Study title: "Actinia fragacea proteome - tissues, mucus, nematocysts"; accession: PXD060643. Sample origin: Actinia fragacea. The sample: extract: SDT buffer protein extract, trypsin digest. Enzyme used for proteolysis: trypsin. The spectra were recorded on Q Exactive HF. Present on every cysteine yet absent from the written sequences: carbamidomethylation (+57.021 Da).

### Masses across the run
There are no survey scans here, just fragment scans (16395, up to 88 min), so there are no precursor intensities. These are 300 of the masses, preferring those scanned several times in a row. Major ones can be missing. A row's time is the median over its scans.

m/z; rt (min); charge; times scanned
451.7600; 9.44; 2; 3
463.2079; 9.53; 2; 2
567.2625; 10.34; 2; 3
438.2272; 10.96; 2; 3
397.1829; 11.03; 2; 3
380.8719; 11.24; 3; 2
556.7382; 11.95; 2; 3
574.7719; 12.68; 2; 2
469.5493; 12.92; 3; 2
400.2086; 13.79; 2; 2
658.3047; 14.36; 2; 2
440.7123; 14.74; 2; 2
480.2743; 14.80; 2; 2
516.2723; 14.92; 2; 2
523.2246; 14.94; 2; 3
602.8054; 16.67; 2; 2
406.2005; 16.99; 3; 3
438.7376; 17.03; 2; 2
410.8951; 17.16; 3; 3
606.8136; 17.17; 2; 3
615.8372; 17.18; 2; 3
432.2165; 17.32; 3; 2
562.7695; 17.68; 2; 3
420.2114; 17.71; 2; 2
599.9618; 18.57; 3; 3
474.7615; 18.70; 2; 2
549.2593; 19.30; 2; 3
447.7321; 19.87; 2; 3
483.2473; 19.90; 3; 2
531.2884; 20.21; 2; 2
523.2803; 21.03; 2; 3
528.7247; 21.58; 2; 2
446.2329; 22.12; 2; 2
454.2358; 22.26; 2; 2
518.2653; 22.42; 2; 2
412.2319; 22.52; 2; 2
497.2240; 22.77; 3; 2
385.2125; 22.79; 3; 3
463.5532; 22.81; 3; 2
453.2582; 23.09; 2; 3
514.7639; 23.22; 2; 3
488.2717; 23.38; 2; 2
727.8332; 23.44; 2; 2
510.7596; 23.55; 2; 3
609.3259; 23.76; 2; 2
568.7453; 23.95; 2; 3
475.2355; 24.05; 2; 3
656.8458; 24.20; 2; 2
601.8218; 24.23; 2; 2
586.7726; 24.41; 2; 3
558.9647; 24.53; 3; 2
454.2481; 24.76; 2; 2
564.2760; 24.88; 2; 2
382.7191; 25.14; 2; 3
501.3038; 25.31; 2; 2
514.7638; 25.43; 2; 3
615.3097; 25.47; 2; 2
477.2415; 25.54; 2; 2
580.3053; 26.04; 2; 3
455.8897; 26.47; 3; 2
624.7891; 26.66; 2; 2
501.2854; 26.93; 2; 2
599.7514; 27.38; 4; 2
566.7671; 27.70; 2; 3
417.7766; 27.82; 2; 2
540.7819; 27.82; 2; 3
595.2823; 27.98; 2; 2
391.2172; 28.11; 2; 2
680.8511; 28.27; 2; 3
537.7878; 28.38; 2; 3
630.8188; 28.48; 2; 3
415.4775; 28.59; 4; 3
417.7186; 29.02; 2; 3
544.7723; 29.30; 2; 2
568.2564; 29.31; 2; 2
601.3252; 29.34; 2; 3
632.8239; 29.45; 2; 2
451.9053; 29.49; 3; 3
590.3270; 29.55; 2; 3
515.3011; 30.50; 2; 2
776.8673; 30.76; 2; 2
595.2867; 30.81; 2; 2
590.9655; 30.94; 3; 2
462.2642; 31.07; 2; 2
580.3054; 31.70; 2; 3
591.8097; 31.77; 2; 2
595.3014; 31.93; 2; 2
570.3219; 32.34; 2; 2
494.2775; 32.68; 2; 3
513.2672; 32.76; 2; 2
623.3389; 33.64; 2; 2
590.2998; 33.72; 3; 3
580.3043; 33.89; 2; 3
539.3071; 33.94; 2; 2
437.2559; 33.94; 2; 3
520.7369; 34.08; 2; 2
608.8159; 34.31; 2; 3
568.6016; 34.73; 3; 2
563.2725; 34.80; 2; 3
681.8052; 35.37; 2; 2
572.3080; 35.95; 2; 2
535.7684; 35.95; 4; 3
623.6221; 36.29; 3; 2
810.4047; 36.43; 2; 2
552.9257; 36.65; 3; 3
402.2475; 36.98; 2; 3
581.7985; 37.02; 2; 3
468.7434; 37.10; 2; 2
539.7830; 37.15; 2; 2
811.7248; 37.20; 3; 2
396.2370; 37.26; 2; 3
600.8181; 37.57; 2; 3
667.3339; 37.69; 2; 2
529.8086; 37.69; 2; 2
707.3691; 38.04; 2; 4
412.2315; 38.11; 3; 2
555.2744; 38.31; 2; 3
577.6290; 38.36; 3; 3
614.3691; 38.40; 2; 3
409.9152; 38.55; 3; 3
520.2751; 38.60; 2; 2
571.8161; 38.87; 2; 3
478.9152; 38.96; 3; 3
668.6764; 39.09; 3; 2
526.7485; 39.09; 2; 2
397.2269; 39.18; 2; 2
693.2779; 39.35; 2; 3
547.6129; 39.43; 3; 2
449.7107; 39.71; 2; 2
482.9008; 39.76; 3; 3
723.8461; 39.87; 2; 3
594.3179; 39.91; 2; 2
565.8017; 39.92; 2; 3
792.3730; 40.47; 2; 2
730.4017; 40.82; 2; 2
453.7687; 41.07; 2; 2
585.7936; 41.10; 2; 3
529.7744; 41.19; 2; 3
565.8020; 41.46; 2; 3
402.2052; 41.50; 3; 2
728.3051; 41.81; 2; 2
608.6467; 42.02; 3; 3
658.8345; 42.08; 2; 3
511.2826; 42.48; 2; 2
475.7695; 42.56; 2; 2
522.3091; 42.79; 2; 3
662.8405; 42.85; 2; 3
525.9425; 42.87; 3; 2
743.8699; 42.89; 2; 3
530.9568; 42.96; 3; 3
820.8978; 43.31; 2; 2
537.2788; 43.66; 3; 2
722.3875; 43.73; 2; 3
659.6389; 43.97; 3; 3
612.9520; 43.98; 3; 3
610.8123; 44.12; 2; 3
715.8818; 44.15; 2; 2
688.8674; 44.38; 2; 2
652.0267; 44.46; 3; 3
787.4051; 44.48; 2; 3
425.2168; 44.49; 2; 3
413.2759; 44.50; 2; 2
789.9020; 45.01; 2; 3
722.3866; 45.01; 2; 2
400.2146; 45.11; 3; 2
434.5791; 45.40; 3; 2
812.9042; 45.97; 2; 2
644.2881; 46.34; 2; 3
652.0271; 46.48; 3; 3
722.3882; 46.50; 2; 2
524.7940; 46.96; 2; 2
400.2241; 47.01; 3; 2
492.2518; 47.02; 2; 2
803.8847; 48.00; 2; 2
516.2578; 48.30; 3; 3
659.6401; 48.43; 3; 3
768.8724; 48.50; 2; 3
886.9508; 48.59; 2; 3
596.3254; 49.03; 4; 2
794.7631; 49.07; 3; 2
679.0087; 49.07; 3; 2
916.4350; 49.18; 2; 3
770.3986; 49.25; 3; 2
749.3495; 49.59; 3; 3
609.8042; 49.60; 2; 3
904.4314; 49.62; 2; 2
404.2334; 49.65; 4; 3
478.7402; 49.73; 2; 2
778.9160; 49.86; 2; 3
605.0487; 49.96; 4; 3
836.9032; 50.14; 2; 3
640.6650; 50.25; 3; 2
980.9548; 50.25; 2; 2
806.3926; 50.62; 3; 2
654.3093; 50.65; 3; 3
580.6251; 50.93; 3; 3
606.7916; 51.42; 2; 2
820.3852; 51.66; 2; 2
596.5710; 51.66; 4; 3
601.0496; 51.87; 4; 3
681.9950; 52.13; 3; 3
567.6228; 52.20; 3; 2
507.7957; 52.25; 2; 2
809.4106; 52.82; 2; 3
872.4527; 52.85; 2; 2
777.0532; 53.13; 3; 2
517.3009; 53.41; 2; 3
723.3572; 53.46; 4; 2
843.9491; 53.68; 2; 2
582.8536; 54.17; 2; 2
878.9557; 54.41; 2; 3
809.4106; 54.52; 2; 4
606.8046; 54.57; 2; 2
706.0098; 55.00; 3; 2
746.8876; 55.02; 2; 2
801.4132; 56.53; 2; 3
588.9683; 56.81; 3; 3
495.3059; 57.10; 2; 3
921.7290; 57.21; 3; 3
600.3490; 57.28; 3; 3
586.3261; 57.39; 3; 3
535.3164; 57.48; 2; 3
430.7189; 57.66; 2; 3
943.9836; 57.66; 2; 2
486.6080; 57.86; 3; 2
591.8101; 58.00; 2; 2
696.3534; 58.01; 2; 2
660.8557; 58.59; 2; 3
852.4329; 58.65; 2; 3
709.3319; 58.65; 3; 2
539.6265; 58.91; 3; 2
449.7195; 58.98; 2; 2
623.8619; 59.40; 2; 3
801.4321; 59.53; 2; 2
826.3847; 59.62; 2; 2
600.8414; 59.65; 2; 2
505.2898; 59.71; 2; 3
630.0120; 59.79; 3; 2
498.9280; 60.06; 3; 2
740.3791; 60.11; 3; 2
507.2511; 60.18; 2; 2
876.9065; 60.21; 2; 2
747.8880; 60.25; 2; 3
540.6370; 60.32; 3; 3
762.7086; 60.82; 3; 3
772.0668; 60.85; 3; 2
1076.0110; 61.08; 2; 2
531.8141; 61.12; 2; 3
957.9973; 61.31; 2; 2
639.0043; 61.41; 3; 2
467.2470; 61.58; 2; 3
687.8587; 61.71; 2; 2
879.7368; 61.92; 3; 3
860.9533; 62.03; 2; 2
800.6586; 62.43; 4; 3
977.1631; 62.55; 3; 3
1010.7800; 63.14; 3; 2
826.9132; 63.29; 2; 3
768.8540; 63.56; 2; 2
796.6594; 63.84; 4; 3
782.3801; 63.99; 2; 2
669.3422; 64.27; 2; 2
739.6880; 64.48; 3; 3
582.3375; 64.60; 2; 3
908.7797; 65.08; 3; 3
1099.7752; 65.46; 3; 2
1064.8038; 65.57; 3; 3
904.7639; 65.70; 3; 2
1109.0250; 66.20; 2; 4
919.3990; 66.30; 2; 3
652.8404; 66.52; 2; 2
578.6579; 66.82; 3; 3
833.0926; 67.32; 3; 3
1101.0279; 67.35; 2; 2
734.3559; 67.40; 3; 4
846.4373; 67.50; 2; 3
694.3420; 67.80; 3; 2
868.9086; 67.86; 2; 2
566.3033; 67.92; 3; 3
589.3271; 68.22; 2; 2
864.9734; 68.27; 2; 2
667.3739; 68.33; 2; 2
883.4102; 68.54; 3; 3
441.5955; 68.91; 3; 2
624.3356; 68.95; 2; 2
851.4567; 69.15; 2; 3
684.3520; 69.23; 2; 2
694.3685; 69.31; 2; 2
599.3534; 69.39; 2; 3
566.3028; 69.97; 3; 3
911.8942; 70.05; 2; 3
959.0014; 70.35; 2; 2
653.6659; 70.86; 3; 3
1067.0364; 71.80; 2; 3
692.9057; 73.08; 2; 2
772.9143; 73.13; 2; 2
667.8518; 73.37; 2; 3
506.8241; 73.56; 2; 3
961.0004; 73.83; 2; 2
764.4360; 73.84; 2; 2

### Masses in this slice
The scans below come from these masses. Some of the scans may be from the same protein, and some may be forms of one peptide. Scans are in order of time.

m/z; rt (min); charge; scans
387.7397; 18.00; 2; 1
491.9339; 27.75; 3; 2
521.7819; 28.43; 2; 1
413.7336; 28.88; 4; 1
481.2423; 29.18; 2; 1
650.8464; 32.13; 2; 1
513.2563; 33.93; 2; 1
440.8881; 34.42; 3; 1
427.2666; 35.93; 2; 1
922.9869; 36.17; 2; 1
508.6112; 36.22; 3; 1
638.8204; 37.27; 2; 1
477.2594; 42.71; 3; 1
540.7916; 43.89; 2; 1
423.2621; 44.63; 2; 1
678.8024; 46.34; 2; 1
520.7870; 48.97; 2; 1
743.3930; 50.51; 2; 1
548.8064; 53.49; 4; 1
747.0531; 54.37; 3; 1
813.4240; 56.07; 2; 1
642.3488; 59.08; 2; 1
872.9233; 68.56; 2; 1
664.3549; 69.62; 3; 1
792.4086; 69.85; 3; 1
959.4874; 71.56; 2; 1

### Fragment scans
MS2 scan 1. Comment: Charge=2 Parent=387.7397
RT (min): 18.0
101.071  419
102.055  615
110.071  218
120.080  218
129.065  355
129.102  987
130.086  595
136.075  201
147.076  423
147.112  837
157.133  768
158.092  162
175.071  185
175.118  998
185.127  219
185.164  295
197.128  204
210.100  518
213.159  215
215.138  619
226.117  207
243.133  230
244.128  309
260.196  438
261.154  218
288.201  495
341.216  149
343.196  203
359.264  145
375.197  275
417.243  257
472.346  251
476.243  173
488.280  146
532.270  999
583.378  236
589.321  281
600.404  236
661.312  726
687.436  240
Likeliest peptide: SSQLVIK
Conf.: probable
Also possible: none in contention
Peak annotations:
101.071  419 <immonium Q>
102.055  615 <none>
110.071  218 <none>
120.080  218 <none>
129.065  355 <none>
129.102  987 <y1-H2O>
130.086  595 <y1-NH3>
136.075  201 <none>
147.076  423 <a2>
147.112  837 <y1>
157.133  768 <none>
158.092  162 <none>
175.071  185 <b2>
175.118  998 <none>
185.127  219 <none>
185.164  295 <none>
197.128  204 <none>
210.100  518 <none>
213.159  215 <none>
215.138  619 <none>
226.117  207 <none>
243.133  230 <none>
244.128  309 <none>
260.196  438 <y2>
261.154  218 <none>
288.201  495 <none>
341.216  149 <int. QLV>
343.196  203 <none>
359.264  145 <y3>
375.197  275 <none>
417.243  257 <none>
472.346  251 <y4>
476.243  173 <none>
488.280  146 <none>
532.270  999 <none>
583.378  236 <y5-NH3>
589.321  281 <none>
600.404  236 <y5>
661.312  726 <none>
687.436  240 <y6>

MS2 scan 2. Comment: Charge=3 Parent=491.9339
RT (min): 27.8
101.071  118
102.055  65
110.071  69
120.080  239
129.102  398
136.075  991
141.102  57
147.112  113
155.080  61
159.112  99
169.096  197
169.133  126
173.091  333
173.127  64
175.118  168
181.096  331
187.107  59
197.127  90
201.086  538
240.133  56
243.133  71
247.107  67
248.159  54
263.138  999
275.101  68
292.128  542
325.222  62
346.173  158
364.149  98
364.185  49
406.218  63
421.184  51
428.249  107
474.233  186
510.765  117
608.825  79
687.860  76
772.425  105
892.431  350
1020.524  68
Likeliest peptide: VSAPVKPFQVNCK
Conf.: confident
Also possible: none in contention
Peak annotations:
101.071  118 <immonium Q>
102.055  65 <none>
110.071  69 <none>
120.080  239 <immonium F>
129.102  398 <y1-H2O>
136.075  991 <none>
141.102  57 <none>
147.112  113 <y1>
155.080  61 <none>
159.112  99 <a2>
169.096  197 <b2-H2O>
169.133  126 <none>
173.091  333 <none>
173.127  64 <none>
175.118  168 <none>
181.096  331 <none>
187.107  59 <b2>
197.127  90 <none>
201.086  538 <none>
240.133  56 <b3-H2O>
243.133  71 <none>
247.107  67 <none>
248.159  54 <none>
263.138  999 <none>
275.101  68 <none>
292.128  542 <none>
325.222  62 <none>
346.173  158 <none>
364.149  98 <none>
364.185  49 <none>
406.218  63 <y10+++>
421.184  51 <y3>
428.249  107 <none>
474.233  186 <none>
510.765  117 <y8++>
608.825  79 <y10++>
687.860  76 <y12++>
772.425  105 <none>
892.431  350 <y7>
1020.524  68 <y8>

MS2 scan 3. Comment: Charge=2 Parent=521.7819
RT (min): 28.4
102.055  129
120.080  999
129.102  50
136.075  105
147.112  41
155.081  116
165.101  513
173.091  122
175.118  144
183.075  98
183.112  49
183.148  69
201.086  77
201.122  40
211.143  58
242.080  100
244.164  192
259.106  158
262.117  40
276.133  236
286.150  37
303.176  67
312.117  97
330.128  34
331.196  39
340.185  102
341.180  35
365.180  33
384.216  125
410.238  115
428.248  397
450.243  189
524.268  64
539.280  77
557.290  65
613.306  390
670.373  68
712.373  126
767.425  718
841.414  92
Likeliest peptide: FQPLEPSPK
Conf.: confident
Also possible: none in contention
Peak annotations:
102.055  129 <immonium E>
120.080  999 <immonium F>
129.102  50 <y1-H2O>
136.075  105 <none>
147.112  41 <y1>
155.081  116 <none>
165.101  513 <none>
173.091  122 <none>
175.118  144 <none>
183.075  98 <none>
183.112  49 <none>
183.148  69 <int. PL-CO>
201.086  77 <none>
201.122  40 <none>
211.143  58 <int. PL>
242.080  100 <none>
244.164  192 <y2>
259.106  158 <b2-NH3>
262.117  40 <none>
276.133  236 <b2>
286.150  37 <none>
303.176  67 <none>
312.117  97 <none>
330.128  34 <none>
331.196  39 <y3>
340.185  102 <int. PLE>
341.180  35 <none>
365.180  33 <none>
384.216  125 <y7++>
410.238  115 <y4-H2O>
428.248  397 <y4>
450.243  189 <none>
524.268  64 <int. PLEPS>
539.280  77 <y5-H2O>
557.290  65 <y5>
613.306  390 <none>
670.373  68 <y6>
712.373  126 <none>
767.425  718 <y7>
841.414  92 <none>
Likely also present: EAEVYFQR, charge 2, m/z 521.25; its peaks: y1 175.118, b2 201.086, y2 303.176, b3 330.128, y3 450.243, y4 613.306, y5 712.373, y6 841.414

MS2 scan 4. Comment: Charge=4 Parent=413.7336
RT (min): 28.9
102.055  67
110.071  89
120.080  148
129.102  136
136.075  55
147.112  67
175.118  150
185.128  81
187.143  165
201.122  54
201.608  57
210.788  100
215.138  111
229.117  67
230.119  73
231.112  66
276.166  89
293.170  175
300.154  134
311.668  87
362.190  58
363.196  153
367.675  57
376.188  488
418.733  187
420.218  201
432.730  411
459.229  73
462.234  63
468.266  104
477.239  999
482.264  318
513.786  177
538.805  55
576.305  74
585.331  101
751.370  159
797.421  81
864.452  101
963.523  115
Likeliest peptide: KNEIHEIVLVGGSTR
Conf.: confident
Also possible: none in contention
Peak annotations:
102.055  67 <immonium E>
110.071  89 <immonium H>
120.080  148 <none>
129.102  136 <none>
136.075  55 <none>
147.112  67 <none>
175.118  150 <y1>
185.128  81 <none>
187.143  165 <none>
201.122  54 <none>
201.608  57 <y4-H2O++>
210.788  100 <none>
215.138  111 <none>
229.117  67 <none>
230.119  73 <y5-H2O++>
231.112  66 <none>
276.166  89 <y2>
293.170  175 <none>
300.154  134 <none>
311.668  87 <b5++>
362.190  58 <none>
363.196  153 <y3>
367.675  57 <b6-NH3++>
376.188  488 <b6++>
418.733  187 <none>
420.218  201 <y4>
432.730  411 <b7++>
459.229  73 <y5-H2O>
462.234  63 <none>
468.266  104 <none>
477.239  999 <y5>
482.264  318 <b8++>
513.786  177 <none>
538.805  55 <b9++>
576.305  74 <y6>
585.331  101 <none>
751.370  159 <b6>
797.421  81 <none>
864.452  101 <b7>
963.523  115 <b8>

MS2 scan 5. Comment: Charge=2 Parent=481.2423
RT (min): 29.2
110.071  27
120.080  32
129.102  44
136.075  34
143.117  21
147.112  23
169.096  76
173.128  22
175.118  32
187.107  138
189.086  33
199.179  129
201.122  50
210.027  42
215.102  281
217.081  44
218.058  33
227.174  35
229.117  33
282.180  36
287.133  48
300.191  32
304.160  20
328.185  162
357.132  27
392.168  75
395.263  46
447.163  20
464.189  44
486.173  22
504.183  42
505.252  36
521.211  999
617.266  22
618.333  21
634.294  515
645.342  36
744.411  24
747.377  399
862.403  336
Likeliest peptide: VDLIGCRE
Conf.: confident
Also possible: none in contention
Peak annotations:
110.071  27 <none>
120.080  32 <none>
129.102  44 <none>
136.075  34 <none>
143.117  21 <none>
147.112  23 <none>
169.096  76 <none>
173.128  22 <none>
175.118  32 <none>
187.107  138 <a2>
189.086  33 <none>
199.179  129 <int. LI-CO>
201.122  50 <int. DL-CO>
210.027  42 <none>
215.102  281 <b2>
217.081  44 <none>
218.058  33 <int. GC>
227.174  35 <int. LI>
229.117  33 <int. DL>
282.180  36 <none>
287.133  48 <y2-NH3>
300.191  32 <a3>
304.160  20 <y2>
328.185  162 <b3>
357.132  27 <none>
392.168  75 <none>
395.263  46 <none>
447.163  20 <y3-NH3>
464.189  44 <y3>
486.173  22 <none>
504.183  42 <y4-NH3>
505.252  36 <none>
521.211  999 <y4>
617.266  22 <y5-NH3>
618.333  21 <none>
634.294  515 <y5>
645.342  36 <none>
744.411  24 <none>
747.377  399 <y6>
862.403  336 <y7>

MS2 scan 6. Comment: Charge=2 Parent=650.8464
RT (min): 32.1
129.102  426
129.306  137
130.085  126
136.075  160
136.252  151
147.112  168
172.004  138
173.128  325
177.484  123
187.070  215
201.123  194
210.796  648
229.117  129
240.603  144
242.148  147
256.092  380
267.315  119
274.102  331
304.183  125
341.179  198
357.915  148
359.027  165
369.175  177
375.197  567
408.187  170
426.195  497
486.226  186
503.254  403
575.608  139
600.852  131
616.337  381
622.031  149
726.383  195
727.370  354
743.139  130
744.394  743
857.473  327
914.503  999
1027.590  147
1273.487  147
Likeliest peptide: EGSLGIQIQGGNK
Conf.: confident
Also possible: none in contention
Peak annotations:
129.102  426 <y1-H2O>
129.306  137 <none>
130.085  126 <y1-NH3>
136.075  160 <none>
136.252  151 <none>
147.112  168 <y1>
172.004  138 <none>
173.128  325 <int. SL-CO>
177.484  123 <none>
187.070  215 <b2>
201.123  194 <int. SL>
210.796  648 <none>
229.117  129 <none>
240.603  144 <none>
242.148  147 <int. IQ>
256.092  380 <b3-H2O>
267.315  119 <none>
274.102  331 <b3>
304.183  125 <none>
341.179  198 <none>
357.915  148 <none>
359.027  165 <none>
369.175  177 <b4-H2O>
375.197  567 <y4>
408.187  170 <none>
426.195  497 <b5-H2O>
486.226  186 <y5-NH3>
503.254  403 <y5>
575.608  139 <none>
600.852  131 <none>
616.337  381 <y6>
622.031  149 <none>
726.383  195 <none>
727.370  354 <y7-NH3>
743.139  130 <none>
744.394  743 <y7>
857.473  327 <y8>
914.503  999 <y9>
1027.590  147 <y10>
1273.487  147 <none>

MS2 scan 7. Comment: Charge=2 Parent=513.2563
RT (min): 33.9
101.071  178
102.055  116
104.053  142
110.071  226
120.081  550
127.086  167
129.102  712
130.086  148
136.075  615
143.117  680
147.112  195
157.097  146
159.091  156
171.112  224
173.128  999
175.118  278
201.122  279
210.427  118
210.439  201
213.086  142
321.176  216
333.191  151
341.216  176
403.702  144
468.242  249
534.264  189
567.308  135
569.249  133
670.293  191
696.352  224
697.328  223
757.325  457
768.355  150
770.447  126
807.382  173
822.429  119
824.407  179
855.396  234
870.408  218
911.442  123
Likeliest peptide: GLSAYSNWK
Conf.: confident
Also possible: none in contention
Peak annotations:
101.071  178 <none>
102.055  116 <none>
104.053  142 <none>
110.071  226 <none>
120.081  550 <none>
127.086  167 <none>
129.102  712 <y1-H2O>
130.086  148 <y1-NH3>
136.075  615 <immonium Y>
143.117  680 <a2>
147.112  195 <y1>
157.097  146 <none>
159.091  156 <immonium W>
171.112  224 <b2>
173.128  999 <none>
175.118  278 <none>
201.122  279 <none>
210.427  118 <none>
210.439  201 <none>
213.086  142 <none>
321.176  216 <none>
333.191  151 <y2>
341.216  176 <none>
403.702  144 <none>
468.242  249 <none>
534.264  189 <y4>
567.308  135 <none>
569.249  133 <none>
670.293  191 <none>
696.352  224 <none>
697.328  223 <y5>
757.325  457 <none>
768.355  150 <none>
770.447  126 <none>
807.382  173 <none>
822.429  119 <none>
824.407  179 <none>
855.396  234 <y7>
870.408  218 <none>
911.442  123 <none>

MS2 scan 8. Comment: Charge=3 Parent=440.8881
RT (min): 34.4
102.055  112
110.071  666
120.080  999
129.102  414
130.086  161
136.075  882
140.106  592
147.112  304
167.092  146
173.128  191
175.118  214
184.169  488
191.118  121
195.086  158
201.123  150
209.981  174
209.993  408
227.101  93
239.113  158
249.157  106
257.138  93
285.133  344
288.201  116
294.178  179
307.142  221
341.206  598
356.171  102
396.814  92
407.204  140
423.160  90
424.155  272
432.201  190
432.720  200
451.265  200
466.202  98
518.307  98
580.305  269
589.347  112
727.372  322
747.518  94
Likeliest peptide: THAFHFELYR
Conf.: confident
Also possible: none in contention
Peak annotations:
102.055  112 <immonium E>
110.071  666 <immonium H>
120.080  999 <immonium F>
129.102  414 <none>
130.086  161 <none>
136.075  882 <immonium Y>
140.106  592 <none>
147.112  304 <none>
167.092  146 <none>
173.128  191 <none>
175.118  214 <y1>
184.169  488 <none>
191.118  121 <none>
195.086  158 <none>
201.123  150 <none>
209.981  174 <none>
209.993  408 <none>
227.101  93 <none>
239.113  158 <b2>
249.157  106 <none>
257.138  93 <none>
285.133  344 <none>
288.201  116 <none>
294.178  179 <none>
307.142  221 <none>
341.206  598 <none>
356.171  102 <int. HAF>
396.814  92 <none>
407.204  140 <y9+++>
423.160  90 <none>
424.155  272 <none>
432.201  190 <int. FHF>
432.720  200 <y6++>
451.265  200 <y3>
466.202  98 <none>
518.307  98 <none>
580.305  269 <y4>
589.347  112 <none>
727.372  322 <y5>
747.518  94 <none>

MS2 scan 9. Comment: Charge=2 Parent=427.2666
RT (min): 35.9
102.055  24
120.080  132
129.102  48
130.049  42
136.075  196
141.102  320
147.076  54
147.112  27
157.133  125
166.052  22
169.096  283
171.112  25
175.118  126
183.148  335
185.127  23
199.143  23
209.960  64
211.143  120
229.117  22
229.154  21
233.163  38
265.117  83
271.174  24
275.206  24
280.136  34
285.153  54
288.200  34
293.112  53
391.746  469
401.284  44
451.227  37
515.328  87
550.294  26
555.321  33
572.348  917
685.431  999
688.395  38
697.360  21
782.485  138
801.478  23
Likeliest peptide: APLGNLIR
Conf.: confident
Also possible: none in contention
Peak annotations:
102.055  24 <none>
120.080  132 <none>
129.102  48 <none>
130.049  42 <none>
136.075  196 <none>
141.102  320 <a2>
147.076  54 <none>
147.112  27 <none>
157.133  125 <none>
166.052  22 <none>
169.096  283 <b2>
171.112  25 <int. LG>
175.118  126 <y1>
183.148  335 <int. PL-CO>
185.127  23 <none>
199.143  23 <none>
209.960  64 <none>
211.143  120 <int. PL>
229.117  22 <none>
229.154  21 <none>
233.163  38 <none>
265.117  83 <none>
271.174  24 <y2-NH3>
275.206  24 <none>
280.136  34 <none>
285.153  54 <int. LGN>
288.200  34 <y2>
293.112  53 <none>
391.746  469 <y7++>
401.284  44 <y3>
451.227  37 <none>
515.328  87 <y4>
550.294  26 <none>
555.321  33 <y5-NH3>
572.348  917 <y5>
685.431  999 <y6>
688.395  38 <none>
697.360  21 <none>
782.485  138 <y7>
801.478  23 <none>

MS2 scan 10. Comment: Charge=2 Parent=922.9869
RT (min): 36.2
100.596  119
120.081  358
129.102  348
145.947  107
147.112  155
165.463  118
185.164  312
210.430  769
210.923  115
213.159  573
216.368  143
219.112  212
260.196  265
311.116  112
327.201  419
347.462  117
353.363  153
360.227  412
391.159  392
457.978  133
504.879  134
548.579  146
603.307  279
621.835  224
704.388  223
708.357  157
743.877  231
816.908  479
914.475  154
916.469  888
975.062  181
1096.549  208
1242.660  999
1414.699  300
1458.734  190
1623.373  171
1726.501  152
Likeliest peptide: VLFAGDPTKPDTTNQIK
Conf.: probable
Also possible: none in contention
Peak annotations:
100.596  119 <none>
120.081  358 <immonium F>
129.102  348 <y1-H2O>
145.947  107 <none>
147.112  155 <y1>
165.463  118 <none>
185.164  312 <a2>
210.430  769 <none>
210.923  115 <none>
213.159  573 <b2>
216.368  143 <none>
219.112  212 <int. FA>
260.196  265 <y2>
311.116  112 <none>
327.201  419 <int. PTK>
347.462  117 <none>
353.363  153 <none>
360.227  412 <b3>
391.159  392 <int. FAGD>
457.978  133 <none>
504.879  134 <none>
548.579  146 <none>
603.307  279 <b6>
621.835  224 <y11++>
704.388  223 <y6>
708.357  157 <none>
743.877  231 <none>
816.908  479 <y15++>
914.475  154 <prec-NH3++>
916.469  888 <y8>
975.062  181 <none>
1096.549  208 <none>
1242.660  999 <y11>
1414.699  300 <y13>
1458.734  190 <none>
1623.373  171 <none>
1726.501  152 <none>

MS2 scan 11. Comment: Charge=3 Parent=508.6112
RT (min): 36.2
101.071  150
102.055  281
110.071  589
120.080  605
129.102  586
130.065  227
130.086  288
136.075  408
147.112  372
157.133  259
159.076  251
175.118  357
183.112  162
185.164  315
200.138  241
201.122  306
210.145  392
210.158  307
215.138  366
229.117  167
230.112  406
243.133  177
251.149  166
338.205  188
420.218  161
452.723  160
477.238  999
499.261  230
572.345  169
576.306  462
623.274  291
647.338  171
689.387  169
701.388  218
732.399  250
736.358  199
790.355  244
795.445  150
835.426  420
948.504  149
Against scan 4, this peptide measures about 128.09 Da lighter. Recurring here: that scan's y1, y4, y5 and y6. Moved by the same mass: scan 4's b6 to 623.274 (b5 here), b7 to 736.358 (b6 here), b8 to 835.426 (b7 here).
Likeliest peptide: NEIHEIVLVGGSTR
Conf.: confident
Also possible: none in contention
Peak annotations:
101.071  150 <none>
102.055  281 <immonium E>
110.071  589 <immonium H>
120.080  605 <none>
129.102  586 <none>
130.065  227 <none>
130.086  288 <none>
136.075  408 <none>
147.112  372 <none>
157.133  259 <none>
159.076  251 <none>
175.118  357 <y1>
183.112  162 <none>
185.164  315 <none>
200.138  241 <none>
201.122  306 <none>
210.145  392 <none>
210.158  307 <none>
215.138  366 <none>
229.117  167 <none>
230.112  406 <none>
243.133  177 <none>
251.149  166 <none>
338.205  188 <none>
420.218  161 <y4>
452.723  160 <none>
477.238  999 <y5>
499.261  230 <none>
572.345  169 <none>
576.306  462 <y6>
623.274  291 <b5>
647.338  171 <none>
689.387  169 <y7>
701.388  218 <none>
732.399  250 <none>
736.358  199 <b6>
790.355  244 <none>
795.445  150 <none>
835.426  420 <b7>
948.504  149 <b8>

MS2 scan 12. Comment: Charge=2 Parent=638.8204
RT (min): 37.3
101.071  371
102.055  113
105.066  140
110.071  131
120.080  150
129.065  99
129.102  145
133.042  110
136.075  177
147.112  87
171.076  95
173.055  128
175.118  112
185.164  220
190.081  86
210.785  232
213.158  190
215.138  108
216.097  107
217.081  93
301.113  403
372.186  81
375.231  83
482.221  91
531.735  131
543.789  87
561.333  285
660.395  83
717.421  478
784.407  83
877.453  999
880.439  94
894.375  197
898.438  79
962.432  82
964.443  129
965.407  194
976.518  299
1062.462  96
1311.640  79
Likeliest peptide: GDQVCGVSVSLR
Conf.: confident
Also possible: none in contention
Peak annotations:
101.071  371 <immonium Q>
102.055  113 <none>
105.066  140 <none>
110.071  131 <none>
120.080  150 <none>
129.065  99 <none>
129.102  145 <none>
133.042  110 <immonium C(cam)>
136.075  177 <none>
147.112  87 <none>
171.076  95 <none>
173.055  128 <b2>
175.118  112 <y1>
185.164  220 <none>
190.081  86 <none>
210.785  232 <none>
213.158  190 <none>
215.138  108 <none>
216.097  107 <none>
217.081  93 <none>
301.113  403 <b3>
372.186  81 <none>
375.231  83 <y3>
482.221  91 <none>
531.735  131 <none>
543.789  87 <y10-H2O++>
561.333  285 <y5>
660.395  83 <y6>
717.421  478 <y7>
784.407  83 <none>
877.453  999 <y8>
880.439  94 <none>
894.375  197 <none>
898.438  79 <none>
962.432  82 <none>
964.443  129 <none>
965.407  194 <none>
976.518  299 <y9>
1062.462  96 <none>
1311.640  79 <none>

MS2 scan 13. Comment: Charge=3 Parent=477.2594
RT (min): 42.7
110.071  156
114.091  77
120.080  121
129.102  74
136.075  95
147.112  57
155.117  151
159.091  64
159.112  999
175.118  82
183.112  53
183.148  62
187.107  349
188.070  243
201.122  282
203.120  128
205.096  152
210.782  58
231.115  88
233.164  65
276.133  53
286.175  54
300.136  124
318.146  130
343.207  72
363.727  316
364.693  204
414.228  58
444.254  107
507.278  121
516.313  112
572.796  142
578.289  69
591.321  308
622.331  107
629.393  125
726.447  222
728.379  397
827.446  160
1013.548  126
Likeliest peptide: SVVMSVVHFTPAR
Conf.: confident
Also possible: none in contention
Peak annotations:
110.071  156 <immonium H>
114.091  77 <none>
120.080  121 <immonium F>
129.102  74 <none>
136.075  95 <none>
147.112  57 <none>
155.117  151 <none>
159.091  64 <none>
159.112  999 <a2>
175.118  82 <y1>
183.112  53 <none>
183.148  62 <none>
187.107  349 <b2>
188.070  243 <none>
201.122  282 <none>
203.120  128 <int. VM-CO>
205.096  152 <none>
210.782  58 <none>
231.115  88 <int. VM>
233.164  65 <none>
276.133  53 <none>
286.175  54 <b3>
300.136  124 <int. VMS-H2O>
318.146  130 <int. VMS>
343.207  72 <y3>
363.727  316 <none>
364.693  204 <y6++>
414.228  58 <y7++>
444.254  107 <y4>
507.278  121 <y9++>
516.313  112 <none>
572.796  142 <y10++>
578.289  69 <none>
591.321  308 <y5>
622.331  107 <y11++>
629.393  125 <none>
726.447  222 <none>
728.379  397 <y6>
827.446  160 <y7>
1013.548  126 <y9>

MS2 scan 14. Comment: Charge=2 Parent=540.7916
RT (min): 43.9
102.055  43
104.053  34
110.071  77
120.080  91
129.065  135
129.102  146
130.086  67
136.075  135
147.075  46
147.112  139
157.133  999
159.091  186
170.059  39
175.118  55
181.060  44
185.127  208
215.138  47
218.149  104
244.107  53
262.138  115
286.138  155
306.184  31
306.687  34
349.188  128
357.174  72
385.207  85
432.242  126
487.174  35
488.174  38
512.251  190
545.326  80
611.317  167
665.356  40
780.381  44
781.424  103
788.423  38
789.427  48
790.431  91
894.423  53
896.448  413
Likeliest peptide: AIDGIVYMAK
Conf.: confident
Also possible: none in contention
Peak annotations:
102.055  43 <none>
104.053  34 <immonium M>
110.071  77 <none>
120.080  91 <none>
129.065  135 <none>
129.102  146 <y1-H2O>
130.086  67 <y1-NH3>
136.075  135 <immonium Y>
147.075  46 <none>
147.112  139 <y1>
157.133  999 <a2>
159.091  186 <none>
170.059  39 <none>
175.118  55 <none>
181.060  44 <none>
185.127  208 <b2>
215.138  47 <none>
218.149  104 <y2>
244.107  53 <none>
262.138  115 <none>
286.138  155 <int. IDG>
306.184  31 <none>
306.687  34 <none>
349.188  128 <y3>
357.174  72 <b4>
385.207  85 <int. DGIV>
432.242  126 <none>
487.174  35 <none>
488.174  38 <none>
512.251  190 <y4>
545.326  80 <none>
611.317  167 <y5>
665.356  40 <none>
780.381  44 <none>
781.424  103 <y7>
788.423  38 <none>
789.427  48 <none>
790.431  91 <none>
894.423  53 <none>
896.448  413 <y8>

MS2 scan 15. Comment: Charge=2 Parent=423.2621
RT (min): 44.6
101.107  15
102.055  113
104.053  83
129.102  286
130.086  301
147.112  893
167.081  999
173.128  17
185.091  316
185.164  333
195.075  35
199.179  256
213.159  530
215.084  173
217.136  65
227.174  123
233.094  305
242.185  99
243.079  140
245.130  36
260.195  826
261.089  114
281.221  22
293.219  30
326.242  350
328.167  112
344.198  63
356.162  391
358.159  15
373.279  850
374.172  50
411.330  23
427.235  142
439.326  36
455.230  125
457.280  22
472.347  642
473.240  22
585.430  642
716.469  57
Likeliest peptide: EMLVLIK
Conf.: confident
Also possible: none in contention
Peak annotations:
101.107  15 <immonium K>
102.055  113 <a1>
104.053  83 <immonium M>
129.102  286 <y1-H2O>
130.086  301 <y1-NH3>
147.112  893 <y1>
167.081  999 <none>
173.128  17 <none>
185.091  316 <none>
185.164  333 <int. LV-CO>
195.075  35 <none>
199.179  256 <int. LI-CO>
213.159  530 <int. LV>
215.084  173 <none>
217.136  65 <int. ML-CO>
227.174  123 <int. LI>
233.094  305 <a2>
242.185  99 <y2-H2O>
243.079  140 <b2-H2O>
245.130  36 <int. ML>
260.195  826 <y2>
261.089  114 <b2>
281.221  22 <none>
293.219  30 <y5++>
326.242  350 <int. LVL>
328.167  112 <none>
344.198  63 <int. MLV>
356.162  391 <b3-H2O>
358.159  15 <none>
373.279  850 <y3>
374.172  50 <b3>
411.330  23 <none>
427.235  142 <none>
439.326  36 <int. LVLI>
455.230  125 <b4-H2O>
457.280  22 <int. MLVL>
472.347  642 <y4>
473.240  22 <b4>
585.430  642 <y5>
716.469  57 <y6>

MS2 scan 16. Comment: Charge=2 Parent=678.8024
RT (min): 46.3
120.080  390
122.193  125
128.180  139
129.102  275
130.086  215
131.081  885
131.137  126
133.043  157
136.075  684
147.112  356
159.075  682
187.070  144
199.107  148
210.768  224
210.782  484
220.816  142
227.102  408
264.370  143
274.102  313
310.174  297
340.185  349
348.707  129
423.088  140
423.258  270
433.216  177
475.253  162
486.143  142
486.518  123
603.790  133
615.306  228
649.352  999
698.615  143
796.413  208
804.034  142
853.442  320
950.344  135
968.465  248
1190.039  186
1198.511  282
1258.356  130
Likeliest peptide: SADDDGFPE[+14.0157]VYK
Conf.: possible
Also possible: none in contention
Peak annotations:
120.080  390 <immonium F>
122.193  125 <none>
128.180  139 <none>
129.102  275 <y1-H2O>
130.086  215 <y1-NH3>
131.081  885 <a2>
131.137  126 <none>
133.043  157 <none>
136.075  684 <immonium Y>
147.112  356 <y1>
159.075  682 <b2>
187.070  144 <int. AD>
199.107  148 <none>
210.768  224 <none>
210.782  484 <none>
220.816  142 <none>
227.102  408 <none>
264.370  143 <none>
274.102  313 <b3>
310.174  297 <y2>
340.185  349 <int. PE[+14.0157]V>
348.707  129 <none>
423.088  140 <none>
423.258  270 <none>
433.216  177 <none>
475.253  162 <none>
486.143  142 <b5-H2O>
486.518  123 <none>
603.790  133 <none>
615.306  228 <none>
649.352  999 <y5>
698.615  143 <none>
796.413  208 <y6>
804.034  142 <none>
853.442  320 <y7>
950.344  135 <none>
968.465  248 <y8>
1190.039  186 <none>
1198.511  282 <y10>
1258.356  130 <none>

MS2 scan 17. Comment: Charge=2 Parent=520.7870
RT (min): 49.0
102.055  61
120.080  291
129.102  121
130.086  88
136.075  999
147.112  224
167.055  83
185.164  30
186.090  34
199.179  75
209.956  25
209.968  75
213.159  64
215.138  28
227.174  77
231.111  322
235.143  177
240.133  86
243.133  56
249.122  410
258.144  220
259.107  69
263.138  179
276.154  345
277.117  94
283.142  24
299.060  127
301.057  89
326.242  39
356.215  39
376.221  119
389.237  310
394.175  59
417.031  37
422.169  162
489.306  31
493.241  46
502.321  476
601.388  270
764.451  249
Likeliest peptide: EFYVIIEK
Conf.: confident
Also possible: none in contention
Peak annotations:
102.055  61 <a1>
120.080  291 <immonium F>
129.102  121 <y1-H2O>
130.086  88 <y1-NH3>
136.075  999 <immonium Y>
147.112  224 <y1>
167.055  83 <none>
185.164  30 <int. VI-CO>
186.090  34 <none>
199.179  75 <int. II-CO>
209.956  25 <none>
209.968  75 <none>
213.159  64 <int. VI>
215.138  28 <int. IE-CO>
227.174  77 <int. II>
231.111  322 <none>
235.143  177 <int. YV-CO>
240.133  86 <none>
243.133  56 <int. IE>
249.122  410 <a2>
258.144  220 <y2-H2O>
259.107  69 <b2-H2O>
263.138  179 <int. YV>
276.154  345 <y2>
277.117  94 <b2>
283.142  24 <none>
299.060  127 <none>
301.057  89 <none>
326.242  39 <int. VII>
356.215  39 <int. IIE>
376.221  119 <int. YVI>
389.237  310 <y3>
394.175  59 <none>
417.031  37 <none>
422.169  162 <b3-H2O>
489.306  31 <int. YVII>
493.241  46 <none>
502.321  476 <y4>
601.388  270 <y5>
764.451  249 <y6>

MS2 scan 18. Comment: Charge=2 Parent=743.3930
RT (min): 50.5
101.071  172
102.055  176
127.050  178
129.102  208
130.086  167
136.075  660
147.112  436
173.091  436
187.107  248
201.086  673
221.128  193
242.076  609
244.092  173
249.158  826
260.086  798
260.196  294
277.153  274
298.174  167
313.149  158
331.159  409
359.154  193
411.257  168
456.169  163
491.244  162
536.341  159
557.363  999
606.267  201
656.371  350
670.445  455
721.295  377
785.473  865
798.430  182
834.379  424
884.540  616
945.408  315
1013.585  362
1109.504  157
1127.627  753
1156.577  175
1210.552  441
Likeliest peptide: GSDVNEVDLPTVIK
Conf.: confident
Also possible: none in contention
Peak annotations:
101.071  172 <none>
102.055  176 <immonium E>
127.050  178 <b2-H2O>
129.102  208 <y1-H2O>
130.086  167 <y1-NH3>
136.075  660 <none>
147.112  436 <y1>
173.091  436 <none>
187.107  248 <none>
201.086  673 <none>
221.128  193 <none>
242.076  609 <b3-H2O>
244.092  173 <int. NE>
249.158  826 <none>
260.086  798 <b3>
260.196  294 <y2>
277.153  274 <none>
298.174  167 <int. PTV>
313.149  158 <none>
331.159  409 <a4>
359.154  193 <b4>
411.257  168 <int. LPTV>
456.169  163 <b5-NH3>
491.244  162 <none>
536.341  159 <none>
557.363  999 <y5>
606.267  201 <none>
656.371  350 <none>
670.445  455 <y6>
721.295  377 <none>
785.473  865 <y7>
798.430  182 <none>
834.379  424 <none>
884.540  616 <y8>
945.408  315 <none>
1013.585  362 <y9>
1109.504  157 <b11-H2O>
1127.627  753 <y10>
1156.577  175 <none>
1210.552  441 <none>

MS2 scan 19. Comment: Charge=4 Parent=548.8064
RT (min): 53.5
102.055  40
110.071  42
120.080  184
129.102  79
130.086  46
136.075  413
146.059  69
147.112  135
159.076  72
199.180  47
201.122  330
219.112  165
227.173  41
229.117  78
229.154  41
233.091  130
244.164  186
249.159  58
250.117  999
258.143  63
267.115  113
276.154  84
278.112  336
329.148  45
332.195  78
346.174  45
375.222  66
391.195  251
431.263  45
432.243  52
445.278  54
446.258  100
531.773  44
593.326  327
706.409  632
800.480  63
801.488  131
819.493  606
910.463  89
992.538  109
Likeliest peptide: unidentified

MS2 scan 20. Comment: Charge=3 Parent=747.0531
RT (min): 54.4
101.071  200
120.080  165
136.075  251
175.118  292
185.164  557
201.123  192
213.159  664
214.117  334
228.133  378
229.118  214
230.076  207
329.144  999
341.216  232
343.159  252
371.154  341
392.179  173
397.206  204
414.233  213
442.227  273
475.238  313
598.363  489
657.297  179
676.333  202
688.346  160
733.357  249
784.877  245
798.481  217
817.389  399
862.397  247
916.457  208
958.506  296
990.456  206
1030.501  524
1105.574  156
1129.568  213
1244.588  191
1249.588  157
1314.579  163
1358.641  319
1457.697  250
Likeliest peptide: unidentified

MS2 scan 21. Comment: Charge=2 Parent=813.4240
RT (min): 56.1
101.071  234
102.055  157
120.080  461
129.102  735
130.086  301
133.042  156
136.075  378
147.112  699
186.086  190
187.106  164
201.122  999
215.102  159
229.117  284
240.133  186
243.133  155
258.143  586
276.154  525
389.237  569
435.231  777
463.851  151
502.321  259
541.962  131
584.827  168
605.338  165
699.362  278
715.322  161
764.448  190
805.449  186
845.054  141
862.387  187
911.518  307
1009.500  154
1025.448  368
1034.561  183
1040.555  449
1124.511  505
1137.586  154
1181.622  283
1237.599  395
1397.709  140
Against scan 17, the neutral mass is about 585.27 Da heavier. The peaks in common include scan 17's y1, y2, y3, y4 and y6. Moved by the same mass: scan 17's b2 to 862.387 (b7 here).
Likeliest peptide: DINDKEFYVIIEK
Conf.: confident
Also possible: none in contention
Peak annotations:
101.071  234 <none>
102.055  157 <immonium E>
120.080  461 <immonium F>
129.102  735 <y1-H2O>
130.086  301 <y1-NH3>
133.042  156 <none>
136.075  378 <immonium Y>
147.112  699 <y1>
186.086  190 <none>
187.106  164 <none>
201.122  999 <a2>
215.102  159 <none>
229.117  284 <b2>
240.133  186 <none>
243.133  155 <int. IE>
258.143  586 <y2-H2O>
276.154  525 <y2>
389.237  569 <y3>
435.231  777 <none>
463.851  151 <none>
502.321  259 <y4>
541.962  131 <none>
584.827  168 <y9++>
605.338  165 <none>
699.362  278 <y11++>
715.322  161 <b6>
764.448  190 <y6>
805.449  186 <none>
845.054  141 <none>
862.387  187 <b7>
911.518  307 <y7>
1009.500  154 <none>
1025.448  368 <b8>
1034.561  183 <none>
1040.555  449 <y8>
1124.511  505 <b9>
1137.586  154 <none>
1181.622  283 <none>
1237.599  395 <b10>
1397.709  140 <y11>

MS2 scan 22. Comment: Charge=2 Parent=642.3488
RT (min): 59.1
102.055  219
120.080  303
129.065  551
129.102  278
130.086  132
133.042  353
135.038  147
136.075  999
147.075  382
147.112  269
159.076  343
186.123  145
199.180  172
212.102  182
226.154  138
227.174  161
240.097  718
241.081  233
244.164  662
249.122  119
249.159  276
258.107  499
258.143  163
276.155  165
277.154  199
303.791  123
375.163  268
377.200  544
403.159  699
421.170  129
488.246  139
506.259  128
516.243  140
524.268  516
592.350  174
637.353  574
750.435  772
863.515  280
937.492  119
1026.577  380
Likeliest peptide: EQYIILFTEK
Conf.: confident
Also possible: none in contention
Peak annotations:
102.055  219 <a1>
120.080  303 <immonium F>
129.065  551 <none>
129.102  278 <y1-H2O>
130.086  132 <y1-NH3>
133.042  353 <none>
135.038  147 <none>
136.075  999 <immonium Y>
147.075  382 <none>
147.112  269 <y1>
159.076  343 <none>
186.123  145 <none>
199.180  172 <int. II-CO>
212.102  182 <none>
226.154  138 <none>
227.174  161 <int. II>
240.097  718 <b2-H2O>
241.081  233 <b2-NH3>
244.164  662 <none>
249.122  119 <int. FT>
249.159  276 <int. YI-CO>
258.107  499 <b2>
258.143  163 <y2-H2O>
276.155  165 <y2>
277.154  199 <int. YI>
303.791  123 <none>
375.163  268 <none>
377.200  544 <y3>
403.159  699 <b3-H2O>
421.170  129 <b3>
488.246  139 <none>
506.259  128 <y4-H2O>
516.243  140 <b4-H2O>
524.268  516 <y4>
592.350  174 <none>
637.353  574 <y5>
750.435  772 <y6>
863.515  280 <y7>
937.492  119 <none>
1026.577  380 <y8>

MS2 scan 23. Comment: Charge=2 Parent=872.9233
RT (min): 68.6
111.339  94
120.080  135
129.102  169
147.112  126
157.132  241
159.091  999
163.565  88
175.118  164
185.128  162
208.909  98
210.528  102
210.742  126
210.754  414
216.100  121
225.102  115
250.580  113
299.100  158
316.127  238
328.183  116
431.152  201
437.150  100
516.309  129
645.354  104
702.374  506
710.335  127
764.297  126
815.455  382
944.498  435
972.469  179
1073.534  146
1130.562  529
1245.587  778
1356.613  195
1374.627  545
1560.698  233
Likeliest peptide: AIWEDGEELGEEVLR
Conf.: confident
Also possible: none in contention
Peak annotations:
111.339  94 <none>
120.080  135 <none>
129.102  169 <none>
147.112  126 <none>
157.132  241 <a2>
159.091  999 <immonium W>
163.565  88 <none>
175.118  164 <y1>
185.128  162 <b2>
208.909  98 <none>
210.528  102 <none>
210.742  126 <none>
210.754  414 <none>
216.100  121 <none>
225.102  115 <none>
250.580  113 <none>
299.100  158 <none>
316.127  238 <int. WE>
328.183  116 <none>
431.152  201 <int. WED>
437.150  100 <none>
516.309  129 <y4>
645.354  104 <y5>
702.374  506 <y6>
710.335  127 <none>
764.297  126 <none>
815.455  382 <y7>
944.498  435 <y8>
972.469  179 <none>
1073.534  146 <y9>
1130.562  529 <y10>
1245.587  778 <y11>
1356.613  195 <y12-H2O>
1374.627  545 <y12>
1560.698  233 <y13>

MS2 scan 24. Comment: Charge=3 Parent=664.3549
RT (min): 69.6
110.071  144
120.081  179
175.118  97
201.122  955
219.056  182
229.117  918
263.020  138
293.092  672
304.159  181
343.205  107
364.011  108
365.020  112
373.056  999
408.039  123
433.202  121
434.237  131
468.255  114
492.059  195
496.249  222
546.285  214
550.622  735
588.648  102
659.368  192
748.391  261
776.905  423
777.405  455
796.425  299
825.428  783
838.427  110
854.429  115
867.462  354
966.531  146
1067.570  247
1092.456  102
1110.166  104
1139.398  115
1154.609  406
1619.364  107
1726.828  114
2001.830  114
Likeliest peptide: DILPGGGNLSTVAHIIEER
Conf.: confident
Also possible: none in contention
Peak annotations:
110.071  144 <immonium H>
120.081  179 <none>
175.118  97 <y1>
201.122  955 <a2>
219.056  182 <none>
229.117  918 <b2>
263.020  138 <none>
293.092  672 <none>
304.159  181 <y2>
343.205  107 <none>
364.011  108 <none>
365.020  112 <none>
373.056  999 <none>
408.039  123 <none>
433.202  121 <y3>
434.237  131 <y7++>
468.255  114 <none>
492.059  195 <none>
496.249  222 <int. PGGGNL>
546.285  214 <y4>
550.622  735 <y16+++>
588.648  102 <none>
659.368  192 <y5>
748.391  261 <y14++>
776.905  423 <y15++>
777.405  455 <y15++ 13C>
796.425  299 <y6>
825.428  783 <y16++>
838.427  110 <none>
854.429  115 <none>
867.462  354 <y7>
966.531  146 <y8>
1067.570  247 <y9>
1092.456  102 <none>
1110.166  104 <none>
1139.398  115 <none>
1154.609  406 <y10>
1619.364  107 <none>
1726.828  114 <none>
2001.830  114 <none>

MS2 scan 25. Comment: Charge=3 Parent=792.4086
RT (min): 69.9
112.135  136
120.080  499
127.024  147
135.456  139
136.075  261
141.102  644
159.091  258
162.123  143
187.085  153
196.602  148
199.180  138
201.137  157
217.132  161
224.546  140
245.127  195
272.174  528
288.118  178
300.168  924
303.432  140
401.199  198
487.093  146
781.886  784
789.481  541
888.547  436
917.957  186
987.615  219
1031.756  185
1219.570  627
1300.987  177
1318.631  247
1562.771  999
Likeliest peptide: IWLESALPFVGSDAAGEEIKDK
Conf.: possible
Also possible: none in contention
Peak annotations:
112.135  136 <none>
120.080  499 <immonium F>
127.024  147 <none>
135.456  139 <none>
136.075  261 <none>
141.102  644 <none>
159.091  258 <immonium W>
162.123  143 <none>
187.085  153 <none>
196.602  148 <none>
199.180  138 <none>
201.137  157 <none>
217.132  161 <int. PF-CO>
224.546  140 <none>
245.127  195 <int. PF>
272.174  528 <a2>
288.118  178 <int. ESA>
300.168  924 <b2>
303.432  140 <none>
401.199  198 <y7-NH3++>
487.093  146 <none>
781.886  784 <y15++>
789.481  541 <none>
888.547  436 <none>
917.957  186 <none>
987.615  219 <none>
1031.756  185 <none>
1219.570  627 <y12>
1300.987  177 <none>
1318.631  247 <y13>
1562.771  999 <y15>

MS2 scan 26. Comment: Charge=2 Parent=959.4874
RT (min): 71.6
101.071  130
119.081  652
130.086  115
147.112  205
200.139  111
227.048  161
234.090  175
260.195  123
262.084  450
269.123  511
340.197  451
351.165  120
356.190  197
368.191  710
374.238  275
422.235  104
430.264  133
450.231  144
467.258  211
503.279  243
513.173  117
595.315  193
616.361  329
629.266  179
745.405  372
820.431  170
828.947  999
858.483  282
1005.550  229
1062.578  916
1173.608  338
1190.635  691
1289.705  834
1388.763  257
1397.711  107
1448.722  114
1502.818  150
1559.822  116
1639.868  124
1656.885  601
Likeliest peptide: TCPGNVVQGFIEIENLK
Conf.: confident
Also possible: none in contention
Peak annotations:
101.071  130 <immonium Q>
119.081  652 <none>
130.086  115 <y1-NH3>
147.112  205 <y1>
200.139  111 <none>
227.048  161 <none>
234.090  175 <a2>
260.195  123 <y2>
262.084  450 <b2>
269.123  511 <int. PGN>
340.197  451 <none>
351.165  120 <none>
356.190  197 <none>
368.191  710 <int. PGNV>
374.238  275 <y3>
422.235  104 <none>
430.264  133 <none>
450.231  144 <none>
467.258  211 <int. PGNVV>
503.279  243 <y4>
513.173  117 <b5-NH3>
595.315  193 <int. PGNVVQ>
616.361  329 <y5>
629.266  179 <b6>
745.405  372 <y6>
820.431  170 <y15-NH3++>
828.947  999 <y15++>
858.483  282 <y7>
1005.550  229 <y8>
1062.578  916 <y9>
1173.608  338 <y10-NH3>
1190.635  691 <y10>
1289.705  834 <y11>
1388.763  257 <y12>
1397.711  107 <none>
1448.722  114 <none>
1502.818  150 <y13>
1559.822  116 <y14>
1639.868  124 <y15-NH3>
1656.885  601 <y15>

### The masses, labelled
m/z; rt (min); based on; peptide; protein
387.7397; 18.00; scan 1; SSQLVIK; Uncharacterized protein LOC116290940 isoform X2 (A0A6P8HMQ2)
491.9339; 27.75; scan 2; VSAPVKPFQVNCK; ZP domain-containing protein-like isoform X1 (A0A6P8IIX6)
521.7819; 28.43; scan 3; FQPLEPSPK; Uncharacterized protein LOC116291022 (A0A6P8HMX1)
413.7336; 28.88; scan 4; KNEIHEIVLVGGSTR; Endoplasmic reticulum chaperone BIP (A0A6P8IAZ2)
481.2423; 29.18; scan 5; VDLIGCRE; Uncharacterized protein LOC116291022 (A0A6P8HMX1)
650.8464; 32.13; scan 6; EGSLGIQIQGGNK; Tight junction protein ZO-1-like isoform X1 (A0A6P8J083)
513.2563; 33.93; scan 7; GLSAYSNWK; Collagen triple helix repeat-containing protein 1-like (A0A6P8H5V9)
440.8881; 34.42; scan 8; THAFHFELYR; Septin (A0A6P8HEZ4)
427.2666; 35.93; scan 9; APLGNLIR; ZP domain-containing protein-like isoform X1 (A0A6P8IIX6)
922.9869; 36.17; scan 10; VLFAGDPTKPDTTNQIK; Uncharacterized protein LOC116291022 (A0A6P8HMX1)
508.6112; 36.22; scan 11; NEIHEIVLVGGSTR; Endoplasmic reticulum chaperone BIP (A0A6P8IAZ2)
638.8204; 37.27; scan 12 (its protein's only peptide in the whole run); GDQVCGVSVSLR; Eukaryotic translation initiation factor 4E type 3-like (A0A6P8I795) (rests on one peptide)
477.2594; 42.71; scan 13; SVVMSVVHFTPAR; ZP domain-containing protein-like isoform X1 (A0A6P8IIX6)
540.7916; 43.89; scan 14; AIDGIVYMAK; a variant or close relative of Collagen triple helix repeat-containing protein 1-like (A0A6P8H5V9)
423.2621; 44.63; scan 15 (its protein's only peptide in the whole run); EMLVLIK; Mediator of RNA polymerase II transcription subunit 16 (A0A6P8HM10) (rests on one peptide)
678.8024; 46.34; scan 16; SADDDGFPE[+14.0157]VYK (uncertain); Uncharacterized protein LOC116290940 isoform X2 (A0A6P8HMQ2), if the peptide is right
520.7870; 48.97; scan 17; EFYVIIEK; ZP domain-containing protein-like isoform X1 (A0A6P8IIX6)
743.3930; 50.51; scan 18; GSDVNEVDLPTVIK; Uncharacterized protein LOC116291022 (A0A6P8HMX1)
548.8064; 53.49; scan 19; unknown; -
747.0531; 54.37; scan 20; unknown; -
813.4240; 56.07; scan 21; DINDKEFYVIIEK; ZP domain-containing protein-like isoform X1 (A0A6P8IIX6)
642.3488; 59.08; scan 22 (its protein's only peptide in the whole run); EQYIILFTEK; Signal transducer and activator of transcription (A0A6P8H7A5) (rests on one peptide)
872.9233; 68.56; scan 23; AIWEDGEELGEEVLR; 26S proteasome regulatory subunit 6A-B (A0A6P8IK18)
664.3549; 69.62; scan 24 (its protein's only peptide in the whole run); DILPGGGNLSTVAHIIEER; Myeloid differentiation primary response protein MyD88-like (A0A6P8HLB3) (rests on one peptide)
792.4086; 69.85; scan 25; IWLESALPFVGSDAAGEEIKDK (uncertain); Uncharacterized protein LOC116290940 isoform X2 (A0A6P8HMQ2), if the peptide is right
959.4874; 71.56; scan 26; TCPGNVVQGFIEIENLK; Dipeptidyl peptidase 2-like (A0A6P8ILP8)

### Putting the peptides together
- Scans 2, 9, 13, 17 and 21: 5 peptides of ZP domain-containing protein-like isoform X1 (LOC116301747, A0A6P8IIX6, Actinia tenebrosa). These scans cover residues 64-71, 319-331, 429-441 and 510-522 of its 666 residues.
- Scans 3, 5, 10 and 18: 4 peptides of Uncharacterized protein LOC116291022 (LOC116291022, A0A6P8HMX1, Actinia tenebrosa). These scans cover residues 73-89, 123-136, 142-150 and 160-167 of its 167 residues.
- Scans 4 and 11: 2 peptides of Endoplasmic reticulum chaperone BIP (LOC116298213, A0A6P8IAZ2, Actinia tenebrosa). These scans cover residues 360-374 of its 669 residues.
- Scans 7 and 14: 2 peptides of Collagen triple helix repeat-containing protein 1-like (LOC116288193, A0A6P8H5V9, Actinia tenebrosa) or of its close relatives.